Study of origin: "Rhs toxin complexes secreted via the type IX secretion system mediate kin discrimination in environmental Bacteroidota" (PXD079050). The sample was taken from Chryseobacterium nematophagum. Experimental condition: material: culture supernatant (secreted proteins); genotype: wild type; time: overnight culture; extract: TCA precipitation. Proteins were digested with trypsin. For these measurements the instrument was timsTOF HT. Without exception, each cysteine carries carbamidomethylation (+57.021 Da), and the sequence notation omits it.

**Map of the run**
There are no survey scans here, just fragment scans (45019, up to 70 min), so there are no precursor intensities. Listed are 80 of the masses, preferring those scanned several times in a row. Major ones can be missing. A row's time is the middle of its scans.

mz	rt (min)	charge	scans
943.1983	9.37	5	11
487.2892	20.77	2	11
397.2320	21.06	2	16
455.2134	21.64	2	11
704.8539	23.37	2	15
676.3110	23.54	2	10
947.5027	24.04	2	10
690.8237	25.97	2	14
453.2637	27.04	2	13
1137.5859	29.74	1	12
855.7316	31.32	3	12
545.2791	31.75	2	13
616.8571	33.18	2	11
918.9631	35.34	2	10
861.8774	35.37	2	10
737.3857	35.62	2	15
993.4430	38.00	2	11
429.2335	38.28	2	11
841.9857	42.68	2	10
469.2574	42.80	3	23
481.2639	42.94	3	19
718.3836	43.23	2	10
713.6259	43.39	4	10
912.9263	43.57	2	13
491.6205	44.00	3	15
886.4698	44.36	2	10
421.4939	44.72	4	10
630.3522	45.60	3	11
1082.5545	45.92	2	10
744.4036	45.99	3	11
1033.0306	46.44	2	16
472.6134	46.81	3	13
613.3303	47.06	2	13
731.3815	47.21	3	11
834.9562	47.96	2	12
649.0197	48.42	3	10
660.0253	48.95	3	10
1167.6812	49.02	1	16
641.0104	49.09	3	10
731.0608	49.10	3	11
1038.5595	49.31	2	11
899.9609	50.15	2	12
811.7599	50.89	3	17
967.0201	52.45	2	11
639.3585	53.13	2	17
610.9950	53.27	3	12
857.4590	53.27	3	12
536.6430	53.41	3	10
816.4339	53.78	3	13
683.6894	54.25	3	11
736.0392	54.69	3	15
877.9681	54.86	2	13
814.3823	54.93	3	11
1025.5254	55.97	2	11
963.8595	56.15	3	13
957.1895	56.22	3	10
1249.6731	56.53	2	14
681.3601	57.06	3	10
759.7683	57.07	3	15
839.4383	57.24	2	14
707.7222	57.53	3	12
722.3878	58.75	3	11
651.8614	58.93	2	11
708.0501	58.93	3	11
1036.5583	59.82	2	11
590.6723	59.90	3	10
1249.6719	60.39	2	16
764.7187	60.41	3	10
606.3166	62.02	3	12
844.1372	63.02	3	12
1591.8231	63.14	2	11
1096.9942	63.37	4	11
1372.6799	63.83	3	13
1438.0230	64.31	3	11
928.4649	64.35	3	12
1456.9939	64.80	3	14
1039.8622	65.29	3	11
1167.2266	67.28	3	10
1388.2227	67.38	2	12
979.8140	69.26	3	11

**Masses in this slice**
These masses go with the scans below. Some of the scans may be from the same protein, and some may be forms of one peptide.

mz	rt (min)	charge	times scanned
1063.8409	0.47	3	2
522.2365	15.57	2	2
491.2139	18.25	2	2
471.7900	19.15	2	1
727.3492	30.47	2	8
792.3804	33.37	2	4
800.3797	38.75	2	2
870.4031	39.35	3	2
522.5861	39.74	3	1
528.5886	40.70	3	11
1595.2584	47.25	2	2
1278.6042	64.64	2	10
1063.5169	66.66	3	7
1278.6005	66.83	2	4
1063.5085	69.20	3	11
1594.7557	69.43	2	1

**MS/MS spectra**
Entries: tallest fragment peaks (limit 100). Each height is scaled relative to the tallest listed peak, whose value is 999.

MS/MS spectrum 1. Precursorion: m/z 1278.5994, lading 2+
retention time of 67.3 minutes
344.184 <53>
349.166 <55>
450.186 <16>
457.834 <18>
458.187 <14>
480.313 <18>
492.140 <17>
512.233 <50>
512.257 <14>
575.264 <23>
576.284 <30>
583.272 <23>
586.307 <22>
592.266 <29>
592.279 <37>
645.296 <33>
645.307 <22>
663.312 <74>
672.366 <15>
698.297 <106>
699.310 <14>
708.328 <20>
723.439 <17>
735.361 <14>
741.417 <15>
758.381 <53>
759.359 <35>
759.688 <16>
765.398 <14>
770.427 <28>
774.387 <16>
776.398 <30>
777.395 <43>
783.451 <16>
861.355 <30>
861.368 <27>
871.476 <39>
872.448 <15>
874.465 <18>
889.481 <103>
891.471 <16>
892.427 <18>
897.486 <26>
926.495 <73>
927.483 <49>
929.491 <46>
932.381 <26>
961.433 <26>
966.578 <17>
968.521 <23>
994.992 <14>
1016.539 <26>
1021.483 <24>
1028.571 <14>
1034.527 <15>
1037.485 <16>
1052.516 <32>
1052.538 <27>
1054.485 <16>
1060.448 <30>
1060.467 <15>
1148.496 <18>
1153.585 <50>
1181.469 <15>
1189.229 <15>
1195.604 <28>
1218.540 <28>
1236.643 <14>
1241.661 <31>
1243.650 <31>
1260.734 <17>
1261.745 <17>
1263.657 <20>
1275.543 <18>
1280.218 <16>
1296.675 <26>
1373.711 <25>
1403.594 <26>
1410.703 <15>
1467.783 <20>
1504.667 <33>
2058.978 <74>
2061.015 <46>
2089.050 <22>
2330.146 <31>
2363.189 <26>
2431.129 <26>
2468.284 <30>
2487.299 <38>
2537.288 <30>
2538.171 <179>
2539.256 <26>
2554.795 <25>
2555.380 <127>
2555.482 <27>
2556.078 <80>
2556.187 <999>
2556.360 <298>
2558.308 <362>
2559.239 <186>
Putative peptide: TFNTQAIIYTQGASQAYDAYDSK
Confidence in the match: confident, 99%
Protein: T9SS C-terminal target domain-containing protein (D1632_04965, A0A3M7LFJ5)
Fragment assignments: y3 at 349.166 | y4 at 512.233 | y5 at 583.272 | b5 at 592.266 | b6-H2O at 645.296 | b6 at 663.312 | y6 at 698.297 | b7-H2O at 758.381 | b7-NH3 at 759.359 | b7 at 776.398 | y7 at 861.368 | b8-H2O at 871.476 | b8-NH3 at 872.448 | b8 at 889.481 | b9-H2O at 1034.527 | b9 at 1052.538 | y9 at 1060.467 | b10 at 1153.585 | y11 at 1218.540 | b11-H2O at 1263.657 | y12 at 1275.543 | y13 at 1403.594 | y14 at 1504.667 | precursor at 2556.187

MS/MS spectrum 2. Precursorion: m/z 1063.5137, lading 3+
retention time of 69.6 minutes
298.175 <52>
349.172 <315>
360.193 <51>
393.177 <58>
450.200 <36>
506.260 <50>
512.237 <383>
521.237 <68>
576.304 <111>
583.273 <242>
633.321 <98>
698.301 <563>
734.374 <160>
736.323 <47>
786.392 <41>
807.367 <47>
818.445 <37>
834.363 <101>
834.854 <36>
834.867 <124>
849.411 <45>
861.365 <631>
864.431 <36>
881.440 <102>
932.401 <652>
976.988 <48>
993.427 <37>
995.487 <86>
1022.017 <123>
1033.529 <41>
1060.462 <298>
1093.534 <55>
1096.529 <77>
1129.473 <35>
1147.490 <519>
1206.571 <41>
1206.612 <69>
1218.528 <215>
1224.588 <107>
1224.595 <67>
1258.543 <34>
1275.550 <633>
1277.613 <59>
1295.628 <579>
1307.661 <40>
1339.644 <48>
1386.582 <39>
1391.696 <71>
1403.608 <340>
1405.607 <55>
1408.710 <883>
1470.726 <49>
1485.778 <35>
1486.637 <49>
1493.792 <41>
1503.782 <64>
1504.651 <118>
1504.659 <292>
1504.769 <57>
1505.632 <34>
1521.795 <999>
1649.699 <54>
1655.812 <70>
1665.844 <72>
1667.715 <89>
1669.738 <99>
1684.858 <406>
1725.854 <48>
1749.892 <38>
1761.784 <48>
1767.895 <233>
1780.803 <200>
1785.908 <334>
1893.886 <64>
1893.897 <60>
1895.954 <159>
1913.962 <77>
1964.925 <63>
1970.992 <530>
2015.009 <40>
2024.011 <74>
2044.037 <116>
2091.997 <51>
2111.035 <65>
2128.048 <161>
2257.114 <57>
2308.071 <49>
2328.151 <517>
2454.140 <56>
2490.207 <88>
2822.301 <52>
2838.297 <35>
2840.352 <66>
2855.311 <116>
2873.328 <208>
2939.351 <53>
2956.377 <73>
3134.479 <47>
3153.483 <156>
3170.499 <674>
Relative to scan 1, this peptide measures about 632.34 Da heavier. Recurring here: scan 1's y5, y6, y7, y9, y11, y12, y13 and y14. Moved by the same mass: scan 1's b5 to 1224.588 (b11 here), b6 to 1295.628 (b12 here), b7 to 1408.710 (b13 here), b8 to 1521.795 (b14 here), b9 to 1684.858 (b15 here).
Putative peptide: LTTPYGTFNTQAIIYTQGASQAYDAYDSK
Confidence in the match: confident, 99%
Protein: T9SS C-terminal target domain-containing protein (D1632_04965, A0A3M7LFJ5)
Fragment assignments: b3-H2O at 298.175 | y3 at 349.172 | internal-YTQ at 393.177 | internal-YTQG at 450.200 | internal-IYTQ at 506.260 | y4 at 512.237 | b5 at 576.304 | y5 at 583.273 | b6 at 633.321 | y6 at 698.301 | b7 at 734.374 | y15 2+ at 834.363 | y15 2+ 13C at 834.867 | y7 at 861.365 | b8 at 881.440 | y8 at 932.401 | b9 at 995.487 | y9 at 1060.462 | b10 at 1096.529 | y10-H2O at 1129.473 | y10 at 1147.490 | b11-H2O at 1206.571 | y11 at 1218.528 | b11 at 1224.588 | y12 at 1275.550 | b12-H2O at 1277.613 | b12 at 1295.628 | y13-NH3 at 1386.582 | b13-NH3 at 1391.696 | y13 at 1403.608 | b13 at 1408.710 | y14-H2O at 1486.637 | a14 at 1493.792 | b14-H2O at 1503.782 | y14 at 1504.651 | b14-NH3 at 1504.769 | b14 at 1521.795 | y15-H2O at 1649.699 | y15 at 1667.715 | b15 at 1684.858 | b16-H2O at 1767.895 | y16 at 1780.803 | b16 at 1785.908 | y17 at 1893.886 | b17-H2O at 1895.954 | b17 at 1913.962 | y18 at 1964.925 | b18 at 1970.992 | b19-H2O at 2024.011 | b20-H2O at 2111.035 | b21 at 2257.114 | y21 at 2308.071 | b22 at 2328.151 | b26 at 2840.352 | y26-H2O at 2855.311 | y26 at 2873.328 | y27-H2O at 2956.377

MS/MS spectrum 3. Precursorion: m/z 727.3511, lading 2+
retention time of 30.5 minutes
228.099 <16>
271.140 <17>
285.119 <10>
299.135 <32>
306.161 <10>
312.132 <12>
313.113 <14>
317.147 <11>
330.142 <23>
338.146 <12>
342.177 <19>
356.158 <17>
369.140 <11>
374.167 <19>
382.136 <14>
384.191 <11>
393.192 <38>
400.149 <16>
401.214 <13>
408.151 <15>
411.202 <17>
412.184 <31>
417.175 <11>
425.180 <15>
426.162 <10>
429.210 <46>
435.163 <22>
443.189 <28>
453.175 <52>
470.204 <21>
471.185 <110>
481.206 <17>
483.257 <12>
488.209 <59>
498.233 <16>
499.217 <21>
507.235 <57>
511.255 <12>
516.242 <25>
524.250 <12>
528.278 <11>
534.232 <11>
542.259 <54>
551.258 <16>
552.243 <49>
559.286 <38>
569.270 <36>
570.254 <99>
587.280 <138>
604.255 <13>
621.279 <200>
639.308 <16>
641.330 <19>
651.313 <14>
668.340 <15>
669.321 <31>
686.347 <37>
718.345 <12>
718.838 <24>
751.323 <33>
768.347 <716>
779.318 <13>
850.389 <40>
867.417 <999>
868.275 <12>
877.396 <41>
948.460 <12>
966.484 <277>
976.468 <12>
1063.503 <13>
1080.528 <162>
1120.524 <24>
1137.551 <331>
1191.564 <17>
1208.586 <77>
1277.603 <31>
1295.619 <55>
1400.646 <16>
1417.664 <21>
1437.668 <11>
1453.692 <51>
Putative peptide: ASSAGNVVFNNSMR
Confidence in the match: confident, 99%
Protein: T9SS C-terminal target domain-containing protein (D1632_04965, A0A3M7LFJ5)
Fragment assignments: b3-H2O at 228.099 | internal-GNV at 271.140 | b4-H2O at 299.135 | y2 at 306.161 | b4 at 317.147 | internal-SAGN at 330.142 | internal-AGNV at 342.177 | b5-H2O at 356.158 | b5 at 374.167 | y3 at 393.192 | b6-H2O at 470.204 | b6-NH3 at 471.185 | b6 at 488.209 | y4 at 507.235 | a7 at 559.286 | b7-NH3 at 570.254 | b7 at 587.280 | y5-NH3 at 604.255 | y5 at 621.279 | y12-H2O 2+ at 639.308 | b8-H2O at 668.340 | b8-NH3 at 669.321 | b8 at 686.347 | precursor-H2O 2+ at 718.345 | precursor-NH3 2+ at 718.838 | y6-NH3 at 751.323 | y6 at 768.347 | y7-NH3 at 850.389 | y7 at 867.417 | y8 at 966.484 | y9-NH3 at 1063.503 | y9 at 1080.528 | y10-NH3 at 1120.524 | y10 at 1137.551 | y11-NH3 at 1191.564 | y11 at 1208.586 | y12-H2O at 1277.603 | y12 at 1295.619 | precursor at 1453.692

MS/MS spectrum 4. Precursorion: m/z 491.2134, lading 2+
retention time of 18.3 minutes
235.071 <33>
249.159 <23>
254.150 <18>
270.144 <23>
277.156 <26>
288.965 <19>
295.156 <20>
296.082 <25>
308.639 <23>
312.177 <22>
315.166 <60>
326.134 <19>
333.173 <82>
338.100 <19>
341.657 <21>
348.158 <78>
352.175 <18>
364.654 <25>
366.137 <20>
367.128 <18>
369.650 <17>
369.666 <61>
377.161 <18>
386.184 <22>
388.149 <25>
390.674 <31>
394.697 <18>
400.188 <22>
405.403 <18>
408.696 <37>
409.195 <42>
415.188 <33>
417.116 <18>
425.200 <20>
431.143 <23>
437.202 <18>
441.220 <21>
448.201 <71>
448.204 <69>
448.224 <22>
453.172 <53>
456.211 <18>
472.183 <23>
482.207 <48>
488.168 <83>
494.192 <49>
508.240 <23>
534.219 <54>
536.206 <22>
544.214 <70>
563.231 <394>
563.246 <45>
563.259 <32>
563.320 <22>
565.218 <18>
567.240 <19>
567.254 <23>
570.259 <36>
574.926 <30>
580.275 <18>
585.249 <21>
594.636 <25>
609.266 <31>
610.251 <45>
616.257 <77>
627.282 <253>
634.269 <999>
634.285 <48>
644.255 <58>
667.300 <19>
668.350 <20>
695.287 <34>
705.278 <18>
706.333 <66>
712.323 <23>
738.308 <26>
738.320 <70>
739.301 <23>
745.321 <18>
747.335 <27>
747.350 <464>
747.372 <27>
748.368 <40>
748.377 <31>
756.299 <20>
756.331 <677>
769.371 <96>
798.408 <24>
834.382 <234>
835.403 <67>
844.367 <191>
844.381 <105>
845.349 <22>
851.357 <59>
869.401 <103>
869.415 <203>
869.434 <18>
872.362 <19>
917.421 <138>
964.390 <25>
Putative peptide: M[Oxidation]SLADDEGK
Confidence in the match: confident, 99%
Protein: T9SS C-terminal target domain-containing protein (D1632_04965, A0A3M7LFJ5)
Fragment assignments: b2 at 235.071 | y3-H2O at 315.166 | y3 at 333.173 | b3 at 348.158 | y8-H2O 2+ at 408.696 | internal-ADDE at 431.143 | y4 at 448.204 | precursor-H2O 2+ at 482.207 | b5 at 534.219 | y5 at 563.231 | b6-CH4SO at 585.249 | y6-H2O at 616.257 | y6 at 634.269 | y7 at 747.350 | y8 at 834.382

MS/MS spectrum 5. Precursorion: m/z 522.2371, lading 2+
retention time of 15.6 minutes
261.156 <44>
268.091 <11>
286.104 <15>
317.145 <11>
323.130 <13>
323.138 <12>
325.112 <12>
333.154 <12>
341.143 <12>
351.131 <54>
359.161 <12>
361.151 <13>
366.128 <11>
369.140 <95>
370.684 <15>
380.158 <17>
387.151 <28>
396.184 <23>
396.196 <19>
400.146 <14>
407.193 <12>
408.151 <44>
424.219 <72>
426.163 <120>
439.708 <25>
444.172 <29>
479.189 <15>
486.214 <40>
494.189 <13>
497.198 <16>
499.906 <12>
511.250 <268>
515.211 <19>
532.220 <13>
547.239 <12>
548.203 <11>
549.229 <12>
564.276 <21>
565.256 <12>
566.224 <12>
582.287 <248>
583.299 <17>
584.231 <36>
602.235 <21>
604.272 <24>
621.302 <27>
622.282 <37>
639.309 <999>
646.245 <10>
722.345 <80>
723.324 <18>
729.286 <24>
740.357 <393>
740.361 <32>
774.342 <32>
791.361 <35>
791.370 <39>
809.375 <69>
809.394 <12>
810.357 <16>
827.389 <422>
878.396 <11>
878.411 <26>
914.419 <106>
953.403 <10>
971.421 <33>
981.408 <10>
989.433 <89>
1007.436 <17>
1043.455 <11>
Putative peptide: ESSTGASYNK
Confidence in the match: confident, 99%
Protein: T9SS C-terminal target domain-containing protein (D1632_04965, A0A3M7LFJ5)
Fragment assignments: y2 at 261.156 | b3-H2O at 286.104 | internal-STGA at 317.145 | y7 2+ at 370.684 | b4-H2O at 387.151 | y3-NH3 at 407.193 | y3 at 424.219 | b5-H2O at 444.172 | y4 at 511.250 | b6-H2O at 515.211 | y5-H2O at 564.276 | y5-NH3 at 565.256 | y5 at 582.287 | b7-H2O at 602.235 | y6-H2O at 621.302 | y6-NH3 at 622.282 | y6 at 639.309 | y7-H2O at 722.345 | y7-NH3 at 723.324 | y7 at 740.357 | y8-H2O at 809.375 | y8-NH3 at 810.357 | y8 at 827.389 | y9 at 914.419

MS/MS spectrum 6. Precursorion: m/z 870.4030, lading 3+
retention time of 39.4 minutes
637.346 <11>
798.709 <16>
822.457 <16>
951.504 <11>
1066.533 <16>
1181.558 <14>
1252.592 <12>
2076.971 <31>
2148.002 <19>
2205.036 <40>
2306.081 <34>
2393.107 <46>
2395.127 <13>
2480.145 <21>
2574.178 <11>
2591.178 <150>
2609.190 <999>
Against scan 5, the neutral mass is about 1565.73 Da heavier. Shifted by that mass: that scan's y4 to 2076.971 (y17 here), y5 to 2148.002 (y18 here), y6 to 2205.036 (y19 here), y7 to 2306.081 (y20 here), y8 to 2393.107 (y21 here).
Putative peptide: ESSTGASYN[Deamidated]KMSLADDEGKYWLR
Confidence in the match: probable, 85%
Protein: T9SS C-terminal target domain-containing protein (D1632_04965, A0A3M7LFJ5)
Fragment assignments: y4 at 637.346 | y6 at 822.457 | y7 at 951.504 | y8 at 1066.533 | y9 at 1181.558 | y10 at 1252.592 | y17 at 2076.971 | y18 at 2148.002 | y19 at 2205.036 | y20 at 2306.081 | y21 at 2393.107 | y22 at 2480.145 | precursor at 2609.190

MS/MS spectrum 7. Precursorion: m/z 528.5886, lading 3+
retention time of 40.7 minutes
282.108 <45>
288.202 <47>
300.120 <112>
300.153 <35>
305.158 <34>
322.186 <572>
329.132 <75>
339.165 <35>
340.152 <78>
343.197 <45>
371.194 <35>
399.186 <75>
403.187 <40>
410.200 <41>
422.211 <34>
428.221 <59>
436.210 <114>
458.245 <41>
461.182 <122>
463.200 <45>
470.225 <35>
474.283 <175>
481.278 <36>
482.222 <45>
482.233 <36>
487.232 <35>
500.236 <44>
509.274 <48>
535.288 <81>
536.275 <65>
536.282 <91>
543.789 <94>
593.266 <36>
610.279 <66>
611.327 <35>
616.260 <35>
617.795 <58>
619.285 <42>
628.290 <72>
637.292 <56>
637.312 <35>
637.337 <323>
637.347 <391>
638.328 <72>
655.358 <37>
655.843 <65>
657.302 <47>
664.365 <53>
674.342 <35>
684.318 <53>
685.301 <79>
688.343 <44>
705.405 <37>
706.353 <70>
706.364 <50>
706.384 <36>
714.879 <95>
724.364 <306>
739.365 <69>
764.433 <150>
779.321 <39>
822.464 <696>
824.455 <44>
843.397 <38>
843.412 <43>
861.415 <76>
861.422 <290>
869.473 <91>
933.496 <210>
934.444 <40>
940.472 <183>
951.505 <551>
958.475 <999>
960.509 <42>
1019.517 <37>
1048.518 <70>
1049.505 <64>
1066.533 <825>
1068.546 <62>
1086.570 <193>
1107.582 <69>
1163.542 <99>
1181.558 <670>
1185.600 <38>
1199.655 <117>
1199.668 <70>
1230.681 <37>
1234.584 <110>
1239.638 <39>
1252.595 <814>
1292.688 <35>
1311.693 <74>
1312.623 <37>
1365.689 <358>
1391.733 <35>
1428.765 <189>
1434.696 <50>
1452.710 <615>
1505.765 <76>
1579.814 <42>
Relative to scan 6, the neutral mass is about 1025.44 Da lighter. The peaks in common include scan 6's y4, y6, y7, y8, y9 and y10.
Putative peptide: MSLADDEGKYWLR
Confidence in the match: confident, 99%
Protein: T9SS C-terminal target domain-containing protein (D1632_04965, A0A3M7LFJ5)
Fragment assignments: y2 at 288.202 | internal-LAD at 300.153 | y3 at 474.283 | y10-H2O 2+ at 617.795 | y4 at 637.347 | y11-H2O 2+ at 674.342 | y6 at 822.464 | y7-H2O at 933.496 | y7 at 951.505 | y8-H2O at 1048.518 | y8-NH3 at 1049.505 | y8 at 1066.533 | y9-H2O at 1163.542 | y9 at 1181.558 | y10-H2O at 1234.584 | y10 at 1252.595 | y11 at 1365.689 | y12-H2O at 1434.696 | y12 at 1452.710

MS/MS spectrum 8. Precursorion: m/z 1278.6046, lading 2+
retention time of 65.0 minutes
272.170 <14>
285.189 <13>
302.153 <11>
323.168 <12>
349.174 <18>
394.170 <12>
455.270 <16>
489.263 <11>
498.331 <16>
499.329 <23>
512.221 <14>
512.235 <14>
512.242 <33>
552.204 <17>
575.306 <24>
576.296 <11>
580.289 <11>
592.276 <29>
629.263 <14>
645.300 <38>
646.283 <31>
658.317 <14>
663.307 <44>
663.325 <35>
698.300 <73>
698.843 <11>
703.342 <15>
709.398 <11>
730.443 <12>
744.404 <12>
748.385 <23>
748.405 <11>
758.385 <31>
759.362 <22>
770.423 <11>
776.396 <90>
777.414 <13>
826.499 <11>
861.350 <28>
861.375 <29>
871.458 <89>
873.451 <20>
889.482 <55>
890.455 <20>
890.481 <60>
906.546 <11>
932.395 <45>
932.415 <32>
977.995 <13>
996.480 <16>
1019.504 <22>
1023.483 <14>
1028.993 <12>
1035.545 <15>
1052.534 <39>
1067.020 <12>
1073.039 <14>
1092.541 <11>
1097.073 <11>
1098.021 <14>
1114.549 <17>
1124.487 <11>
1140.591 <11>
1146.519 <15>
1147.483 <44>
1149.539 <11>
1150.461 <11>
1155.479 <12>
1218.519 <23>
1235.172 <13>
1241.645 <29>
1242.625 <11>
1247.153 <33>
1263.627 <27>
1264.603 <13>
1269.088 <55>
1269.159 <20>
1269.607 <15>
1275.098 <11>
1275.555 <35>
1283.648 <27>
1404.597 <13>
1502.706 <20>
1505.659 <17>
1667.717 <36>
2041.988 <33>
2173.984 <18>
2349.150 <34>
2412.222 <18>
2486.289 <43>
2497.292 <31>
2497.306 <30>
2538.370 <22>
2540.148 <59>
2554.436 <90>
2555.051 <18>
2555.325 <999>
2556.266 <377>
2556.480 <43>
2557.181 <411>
Same precursor as scan 1, but 2 min earlier. Shared peaks include that scan's b8, b9, y3, y4, y6, y7, y11 and y12.
Putative peptide: TFNTQAIIYTQGASQAYDAYDSK
Confidence in the match: confident, 99%
Protein: T9SS C-terminal target domain-containing protein (D1632_04965, A0A3M7LFJ5)
Fragment assignments: y3 at 349.174 | y4 at 512.235 | b5 at 592.276 | y12-H2O 2+ at 629.263 | b6-H2O at 645.300 | b6-NH3 at 646.283 | b6 at 663.307 | y6 at 698.300 | b7-H2O at 758.385 | b7-NH3 at 759.362 | b7 at 776.396 | y7 at 861.350 | b8-H2O at 871.458 | b8 at 889.482 | b8 13C at 890.481 | y8 at 932.395 | b9 at 1052.534 | y10 at 1147.483 | y11 at 1218.519 | b11-H2O at 1263.627 | b11-NH3 at 1264.603 | precursor-H2O 2+ at 1269.607 | y12 at 1275.555 | y15 at 1667.717

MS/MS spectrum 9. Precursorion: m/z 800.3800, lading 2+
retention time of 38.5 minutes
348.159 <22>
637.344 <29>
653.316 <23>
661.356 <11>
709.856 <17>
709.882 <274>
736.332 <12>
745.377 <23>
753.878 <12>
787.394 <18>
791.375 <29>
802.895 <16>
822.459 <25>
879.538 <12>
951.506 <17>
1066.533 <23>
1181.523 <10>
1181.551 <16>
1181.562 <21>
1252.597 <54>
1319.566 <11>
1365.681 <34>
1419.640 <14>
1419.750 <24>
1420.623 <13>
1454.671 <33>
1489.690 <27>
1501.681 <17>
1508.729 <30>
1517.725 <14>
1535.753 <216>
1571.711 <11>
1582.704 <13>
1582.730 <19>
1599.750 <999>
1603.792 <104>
Compared with scan 7, the neutral mass is about 16.00 Da heavier. The peaks in common include scan 7's y4, y6, y7, y8, y9, y10 and y11.
Putative peptide: M[Oxidation]SLADDEGKYWLR
Confidence in the match: probable, 90%
Protein: T9SS C-terminal target domain-containing protein (D1632_04965, A0A3M7LFJ5)
Fragment assignments: b3 at 348.159 | y4 at 637.344 | precursor-H2O 2+ at 791.375 | y6 at 822.459 | y7 at 951.506 | y8 at 1066.533 | y9 at 1181.562 | y10 at 1252.597 | y11 at 1365.681 | precursor at 1599.750

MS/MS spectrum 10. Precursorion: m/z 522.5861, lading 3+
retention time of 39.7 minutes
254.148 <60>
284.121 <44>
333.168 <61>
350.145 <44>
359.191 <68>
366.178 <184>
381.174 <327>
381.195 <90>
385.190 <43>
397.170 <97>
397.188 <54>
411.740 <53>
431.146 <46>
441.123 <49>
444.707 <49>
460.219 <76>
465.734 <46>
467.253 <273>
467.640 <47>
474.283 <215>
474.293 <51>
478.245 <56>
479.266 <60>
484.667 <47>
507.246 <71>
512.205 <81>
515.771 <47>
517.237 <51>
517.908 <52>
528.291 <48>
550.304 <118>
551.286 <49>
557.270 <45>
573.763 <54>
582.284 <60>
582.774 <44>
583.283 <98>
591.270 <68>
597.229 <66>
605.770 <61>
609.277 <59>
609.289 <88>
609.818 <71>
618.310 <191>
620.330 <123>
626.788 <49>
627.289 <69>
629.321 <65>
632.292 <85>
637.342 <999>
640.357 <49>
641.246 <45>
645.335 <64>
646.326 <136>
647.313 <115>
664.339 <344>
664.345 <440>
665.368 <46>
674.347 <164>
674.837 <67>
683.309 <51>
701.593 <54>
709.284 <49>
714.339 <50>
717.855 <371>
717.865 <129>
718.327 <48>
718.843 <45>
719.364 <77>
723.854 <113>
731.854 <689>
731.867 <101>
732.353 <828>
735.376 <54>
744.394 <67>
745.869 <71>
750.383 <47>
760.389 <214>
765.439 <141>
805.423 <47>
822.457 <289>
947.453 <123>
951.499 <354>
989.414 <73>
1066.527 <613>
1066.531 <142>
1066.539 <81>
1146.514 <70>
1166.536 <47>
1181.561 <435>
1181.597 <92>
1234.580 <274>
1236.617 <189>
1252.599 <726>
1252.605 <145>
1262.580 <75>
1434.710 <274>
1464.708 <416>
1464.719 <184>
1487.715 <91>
Putative peptide: unknown

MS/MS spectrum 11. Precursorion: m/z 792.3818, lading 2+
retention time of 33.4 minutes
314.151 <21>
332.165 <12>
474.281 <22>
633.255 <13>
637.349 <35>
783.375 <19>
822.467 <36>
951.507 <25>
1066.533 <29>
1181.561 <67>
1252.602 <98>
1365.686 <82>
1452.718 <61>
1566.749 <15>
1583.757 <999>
Same neutral mass as scan 7, in a different charge state, but 7 min earlier. Recurring here: scan 7's y4, y6, y7, y8, y9, y10, y11 and y12.
Putative peptide: MSLADDEGKYWLR
Confidence in the match: confident, 99%
Protein: T9SS C-terminal target domain-containing protein (D1632_04965, A0A3M7LFJ5)
Fragment assignments: b3-H2O at 314.151 | b3 at 332.165 | y3 at 474.281 | b6 at 633.255 | y4 at 637.349 | precursor-H2O 2+ at 783.375 | y6 at 822.467 | y7 at 951.507 | y8 at 1066.533 | y9 at 1181.561 | y10 at 1252.602 | y11 at 1365.686 | y12 at 1452.718 | precursor at 1583.757

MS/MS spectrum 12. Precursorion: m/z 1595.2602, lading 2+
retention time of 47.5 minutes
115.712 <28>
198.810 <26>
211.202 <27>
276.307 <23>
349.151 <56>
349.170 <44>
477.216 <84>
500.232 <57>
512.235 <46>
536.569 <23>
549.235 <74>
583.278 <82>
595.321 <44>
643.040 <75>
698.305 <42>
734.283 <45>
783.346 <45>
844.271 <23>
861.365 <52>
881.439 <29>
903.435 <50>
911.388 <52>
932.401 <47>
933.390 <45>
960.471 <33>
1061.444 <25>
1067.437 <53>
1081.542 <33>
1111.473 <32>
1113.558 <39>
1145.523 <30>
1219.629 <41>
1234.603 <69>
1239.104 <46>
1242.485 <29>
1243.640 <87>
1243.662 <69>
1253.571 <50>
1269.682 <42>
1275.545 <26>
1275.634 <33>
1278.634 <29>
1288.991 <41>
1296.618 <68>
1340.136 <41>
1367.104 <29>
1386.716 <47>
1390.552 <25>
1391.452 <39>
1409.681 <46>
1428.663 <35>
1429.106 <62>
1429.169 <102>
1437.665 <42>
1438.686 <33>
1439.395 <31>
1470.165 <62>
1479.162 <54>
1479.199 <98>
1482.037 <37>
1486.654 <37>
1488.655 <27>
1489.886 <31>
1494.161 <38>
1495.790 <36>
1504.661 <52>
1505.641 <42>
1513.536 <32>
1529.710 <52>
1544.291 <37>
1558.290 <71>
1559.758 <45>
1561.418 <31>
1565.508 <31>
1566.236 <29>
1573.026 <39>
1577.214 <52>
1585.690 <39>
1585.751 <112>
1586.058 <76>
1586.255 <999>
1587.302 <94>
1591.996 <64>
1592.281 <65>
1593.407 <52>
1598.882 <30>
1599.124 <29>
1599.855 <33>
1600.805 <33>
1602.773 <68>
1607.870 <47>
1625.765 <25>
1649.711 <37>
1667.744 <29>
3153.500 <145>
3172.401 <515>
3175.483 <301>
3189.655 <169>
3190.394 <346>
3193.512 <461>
Putative peptide: LTTPYGTFNTQ[Deamidated]AIIYTQGASQAYDAYDSK
Confidence in the match: possible, 50%
Alternative assignments: LTTPYGTFN[Deamidated]TQAIIYTQGASQAYDAYDSK - possible, 40%
Positional isomers that this scan does not fully resolve.
Protein: T9SS C-terminal target domain-containing protein (D1632_04965, A0A3M7LFJ5)
Fragment assignments under the best match: y3 at 349.170 | y4 at 512.235 | y5 at 583.278 | y6 at 698.305 | y7 at 861.365 | b8 at 881.439 | y8 at 932.401 | y12 at 1275.545 | b12 at 1296.618 | b13 at 1409.681 | y26-H2O 2+ at 1428.663 | y26-NH3 2+ at 1429.169 | y26 2+ at 1437.665 | y27-H2O 2+ at 1479.162 | y14-H2O at 1486.654 | y14 at 1504.661 | y28-H2O 2+ at 1529.710 | precursor-H2O 2+ at 1586.255 | y15-H2O at 1649.711 | y15 at 1667.744

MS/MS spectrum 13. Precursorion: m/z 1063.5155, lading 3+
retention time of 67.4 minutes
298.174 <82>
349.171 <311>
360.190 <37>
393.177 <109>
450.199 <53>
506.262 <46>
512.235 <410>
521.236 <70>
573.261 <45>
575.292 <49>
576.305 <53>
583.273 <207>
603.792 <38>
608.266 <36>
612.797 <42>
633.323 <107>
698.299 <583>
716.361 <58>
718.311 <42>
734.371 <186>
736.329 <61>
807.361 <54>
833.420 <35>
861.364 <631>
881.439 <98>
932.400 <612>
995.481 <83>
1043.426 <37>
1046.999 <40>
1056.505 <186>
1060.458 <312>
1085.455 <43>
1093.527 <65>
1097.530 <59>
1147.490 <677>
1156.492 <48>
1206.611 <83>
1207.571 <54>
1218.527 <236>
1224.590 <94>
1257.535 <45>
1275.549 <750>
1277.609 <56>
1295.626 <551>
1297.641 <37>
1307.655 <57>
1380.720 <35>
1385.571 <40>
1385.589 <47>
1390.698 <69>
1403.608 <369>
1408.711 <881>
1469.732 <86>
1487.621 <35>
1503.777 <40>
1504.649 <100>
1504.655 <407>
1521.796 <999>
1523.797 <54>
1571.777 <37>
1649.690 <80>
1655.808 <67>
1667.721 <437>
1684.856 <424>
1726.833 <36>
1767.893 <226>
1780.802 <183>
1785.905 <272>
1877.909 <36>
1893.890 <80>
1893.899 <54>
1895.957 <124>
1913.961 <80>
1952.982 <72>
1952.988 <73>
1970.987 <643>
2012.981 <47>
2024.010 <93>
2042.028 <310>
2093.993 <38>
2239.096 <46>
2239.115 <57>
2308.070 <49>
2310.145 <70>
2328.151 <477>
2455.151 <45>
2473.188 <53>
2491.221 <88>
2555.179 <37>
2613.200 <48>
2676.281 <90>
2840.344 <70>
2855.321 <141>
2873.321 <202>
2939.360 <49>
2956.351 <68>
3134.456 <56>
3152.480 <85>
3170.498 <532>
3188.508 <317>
Same precursor as scan 2, but 2 min earlier. Shared peaks include that scan's y12, y13, y14, y15, y16, y17, y21 and y26.
Putative peptide: LTTPYGTFNTQAIIYTQGASQAYDAYDSK
Confidence in the match: confident, 99%
Protein: T9SS C-terminal target domain-containing protein (D1632_04965, A0A3M7LFJ5)
Fragment assignments: b3-H2O at 298.174 | y3 at 349.171 | internal-YTQ at 393.177 | internal-YTQG at 450.199 | internal-IYTQ at 506.262 | y4 at 512.235 | b5 at 576.305 | y5 at 583.273 | b6 at 633.323 | y6 at 698.299 | b7-H2O at 716.361 | b7 at 734.371 | y7 at 861.364 | b8 at 881.439 | y8 at 932.400 | b9 at 995.481 | y9-NH3 at 1043.426 | y19 2+ at 1046.999 | y9 at 1060.458 | y10 at 1147.490 | b11-NH3 at 1207.571 | y11 at 1218.527 | b11 at 1224.590 | y12-H2O at 1257.535 | y12 at 1275.549 | b12-H2O at 1277.609 | b12 at 1295.626 | a13 at 1380.720 | y13-H2O at 1385.589 | b13-H2O at 1390.698 | y13 at 1403.608 | b13 at 1408.711 | y14-NH3 at 1487.621 | b14-H2O at 1503.777 | y14 at 1504.655 | b14 at 1521.796 | y15 at 1667.721 | b15 at 1684.856 | b16-H2O at 1767.893 | y16 at 1780.802 | b16 at 1785.905 | y17 at 1893.890 | b17-H2O at 1895.957 | b17 at 1913.961 | b18-H2O at 1952.982 | b18 at 1970.987 | b19-H2O at 2024.010 | b19 at 2042.028 | b21-H2O at 2239.096 | y21 at 2308.070 | b22-H2O at 2310.145 | b22 at 2328.151 | y22 at 2455.151 | b23-H2O at 2473.188 | b23 at 2491.221 | y24 at 2613.200 | b26 at 2840.344 | y26-H2O at 2855.321 | y26 at 2873.321 | y27-H2O at 2956.351 | precursor at 3188.508

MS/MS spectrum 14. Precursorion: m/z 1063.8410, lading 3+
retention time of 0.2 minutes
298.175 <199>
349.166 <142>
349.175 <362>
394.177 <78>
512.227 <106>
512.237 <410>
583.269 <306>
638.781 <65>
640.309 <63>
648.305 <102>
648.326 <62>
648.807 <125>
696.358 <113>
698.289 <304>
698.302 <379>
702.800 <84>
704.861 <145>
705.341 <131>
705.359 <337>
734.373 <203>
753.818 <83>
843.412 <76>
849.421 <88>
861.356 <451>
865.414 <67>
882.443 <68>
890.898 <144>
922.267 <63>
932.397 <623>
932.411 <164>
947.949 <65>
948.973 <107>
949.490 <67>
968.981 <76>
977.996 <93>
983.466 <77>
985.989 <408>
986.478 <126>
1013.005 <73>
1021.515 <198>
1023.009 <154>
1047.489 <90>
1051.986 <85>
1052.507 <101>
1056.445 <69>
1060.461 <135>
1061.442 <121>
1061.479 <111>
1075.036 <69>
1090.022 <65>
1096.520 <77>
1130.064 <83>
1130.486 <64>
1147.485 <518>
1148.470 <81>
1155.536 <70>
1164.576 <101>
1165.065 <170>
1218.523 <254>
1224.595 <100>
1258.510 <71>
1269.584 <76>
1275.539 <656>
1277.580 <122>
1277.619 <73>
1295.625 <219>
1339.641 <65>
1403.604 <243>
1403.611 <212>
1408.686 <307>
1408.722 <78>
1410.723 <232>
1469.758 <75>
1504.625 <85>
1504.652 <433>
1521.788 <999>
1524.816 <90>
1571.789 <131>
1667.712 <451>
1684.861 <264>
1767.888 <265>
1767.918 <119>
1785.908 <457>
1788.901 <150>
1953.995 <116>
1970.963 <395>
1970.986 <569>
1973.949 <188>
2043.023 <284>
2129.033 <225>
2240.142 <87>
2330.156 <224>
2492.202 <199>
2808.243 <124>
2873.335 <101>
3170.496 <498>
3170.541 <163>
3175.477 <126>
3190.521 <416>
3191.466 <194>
Putative peptide: LTTPYGTFNTQAIIYTQGASQAYDAYDSK isolated at M+1
Confidence in the match: probable, 90%
Protein: T9SS C-terminal target domain-containing protein (D1632_04965, A0A3M7LFJ5)
Fragment assignments: b3-H2O at 298.175 | y3 at 349.175 | y4 at 512.237 | y5 at 583.269 | y6 at 698.302 | b7 at 734.373 | y7 at 861.356 | y16 2+ at 890.898 | y8 at 932.397 | y9 at 1060.461 | b10 at 1096.520 | y10 at 1147.485 | y11 at 1218.523 | b11 at 1224.595 | y12-NH3 at 1258.510 | y23-H2O 2+ at 1269.584 | y12 at 1275.539 | b12-H2O at 1277.619 | b12 at 1295.625 | y13 at 1403.604 | b13 at 1408.722 | y14 at 1504.652 | b14 at 1521.788 | y15 at 1667.712 | b15 at 1684.861 | b16-H2O at 1767.888 | b16 at 1785.908 | b18-NH3 at 1953.995 | b18 at 1970.986 | b20 at 2129.033 | y26 at 2873.335

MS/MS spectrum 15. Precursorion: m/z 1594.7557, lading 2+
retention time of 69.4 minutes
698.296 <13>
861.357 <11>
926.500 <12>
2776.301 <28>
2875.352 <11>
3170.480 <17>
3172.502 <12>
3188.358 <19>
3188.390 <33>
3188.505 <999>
Putative peptide: LTTPYGTFNTQAIIYTQGASQAYDAYDSK
Confidence in the match: possible, 60%
Protein: T9SS C-terminal target domain-containing protein (D1632_04965, A0A3M7LFJ5), if the peptide is right
Fragment assignments: y6 at 698.296 | y7 at 861.357 | y25 at 2776.301 | precursor at 3188.505

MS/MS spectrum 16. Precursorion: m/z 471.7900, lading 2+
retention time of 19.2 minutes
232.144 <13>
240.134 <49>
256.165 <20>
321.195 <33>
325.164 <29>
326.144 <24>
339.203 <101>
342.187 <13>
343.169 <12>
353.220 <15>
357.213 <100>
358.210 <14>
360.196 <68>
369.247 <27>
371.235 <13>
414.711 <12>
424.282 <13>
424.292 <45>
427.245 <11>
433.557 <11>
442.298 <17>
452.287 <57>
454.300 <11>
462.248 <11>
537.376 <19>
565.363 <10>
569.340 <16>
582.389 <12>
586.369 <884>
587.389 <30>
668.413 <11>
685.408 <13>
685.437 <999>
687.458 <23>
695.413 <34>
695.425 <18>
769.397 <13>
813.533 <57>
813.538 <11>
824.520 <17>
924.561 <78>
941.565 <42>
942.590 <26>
Putative peptide: EKVIIQGR
Confidence in the match: confident, 99%
Protein: T9SS C-terminal target domain-containing protein (D1632_04965, A0A3M7LFJ5)
Fragment assignments: y2 at 232.144 | b2-H2O at 240.134 | b3-H2O at 339.203 | y3-H2O at 342.187 | y3-NH3 at 343.169 | b3 at 357.213 | y3 at 360.196 | b4-H2O at 452.287 | y5-NH3 at 569.340 | y5 at 586.369 | y6-NH3 at 668.413 | y6 at 685.437 | y7 at 813.533

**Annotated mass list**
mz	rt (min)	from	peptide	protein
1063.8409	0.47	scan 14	LTTPYGTFNTQAIIYTQGASQAYDAYDSK isolated at M+1	T9SS C-terminal target domain-containing protein (A0A3M7LFJ5)
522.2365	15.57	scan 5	ESSTGASYNK	T9SS C-terminal target domain-containing protein (A0A3M7LFJ5)
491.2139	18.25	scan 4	M[Oxidation]SLADDEGK	T9SS C-terminal target domain-containing protein (A0A3M7LFJ5)
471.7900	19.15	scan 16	EKVIIQGR	T9SS C-terminal target domain-containing protein (A0A3M7LFJ5)
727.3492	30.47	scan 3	ASSAGNVVFNNSMR	T9SS C-terminal target domain-containing protein (A0A3M7LFJ5)
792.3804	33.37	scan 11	MSLADDEGKYWLR	T9SS C-terminal target domain-containing protein (A0A3M7LFJ5)
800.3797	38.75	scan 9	M[Oxidation]SLADDEGKYWLR	T9SS C-terminal target domain-containing protein (A0A3M7LFJ5)
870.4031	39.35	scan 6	ESSTGASYN[Deamidated]KMSLADDEGKYWLR	T9SS C-terminal target domain-containing protein (A0A3M7LFJ5)
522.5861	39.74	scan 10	no label	-
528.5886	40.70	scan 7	MSLADDEGKYWLR	T9SS C-terminal target domain-containing protein (A0A3M7LFJ5)
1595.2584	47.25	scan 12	LTTPYGTFNTQ[Deamidated]AIIYTQGASQAYDAYDSK (site uncertain)	T9SS C-terminal target domain-containing protein (A0A3M7LFJ5)
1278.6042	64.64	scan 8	TFNTQAIIYTQGASQAYDAYDSK	T9SS C-terminal target domain-containing protein (A0A3M7LFJ5)
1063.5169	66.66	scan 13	LTTPYGTFNTQAIIYTQGASQAYDAYDSK	T9SS C-terminal target domain-containing protein (A0A3M7LFJ5)
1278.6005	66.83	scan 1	TFNTQAIIYTQGASQAYDAYDSK	T9SS C-terminal target domain-containing protein (A0A3M7LFJ5)
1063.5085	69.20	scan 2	LTTPYGTFNTQAIIYTQGASQAYDAYDSK	T9SS C-terminal target domain-containing protein (A0A3M7LFJ5)
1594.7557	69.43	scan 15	LTTPYGTFNTQAIIYTQGASQAYDAYDSK (uncertain)	T9SS C-terminal target domain-containing protein (A0A3M7LFJ5), if the peptide is right

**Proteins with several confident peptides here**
- Scans 1, 2, 3, 4, 5, 6, 7, 8, 9, 11, 12, 13, 14 and 16: 8 peptides of T9SS C-terminal target domain-containing protein (D1632_04965, A0A3M7LFJ5). These scans cover residues 558-623 and 639-646 of its 806 residues. Scan 15 may belong here too.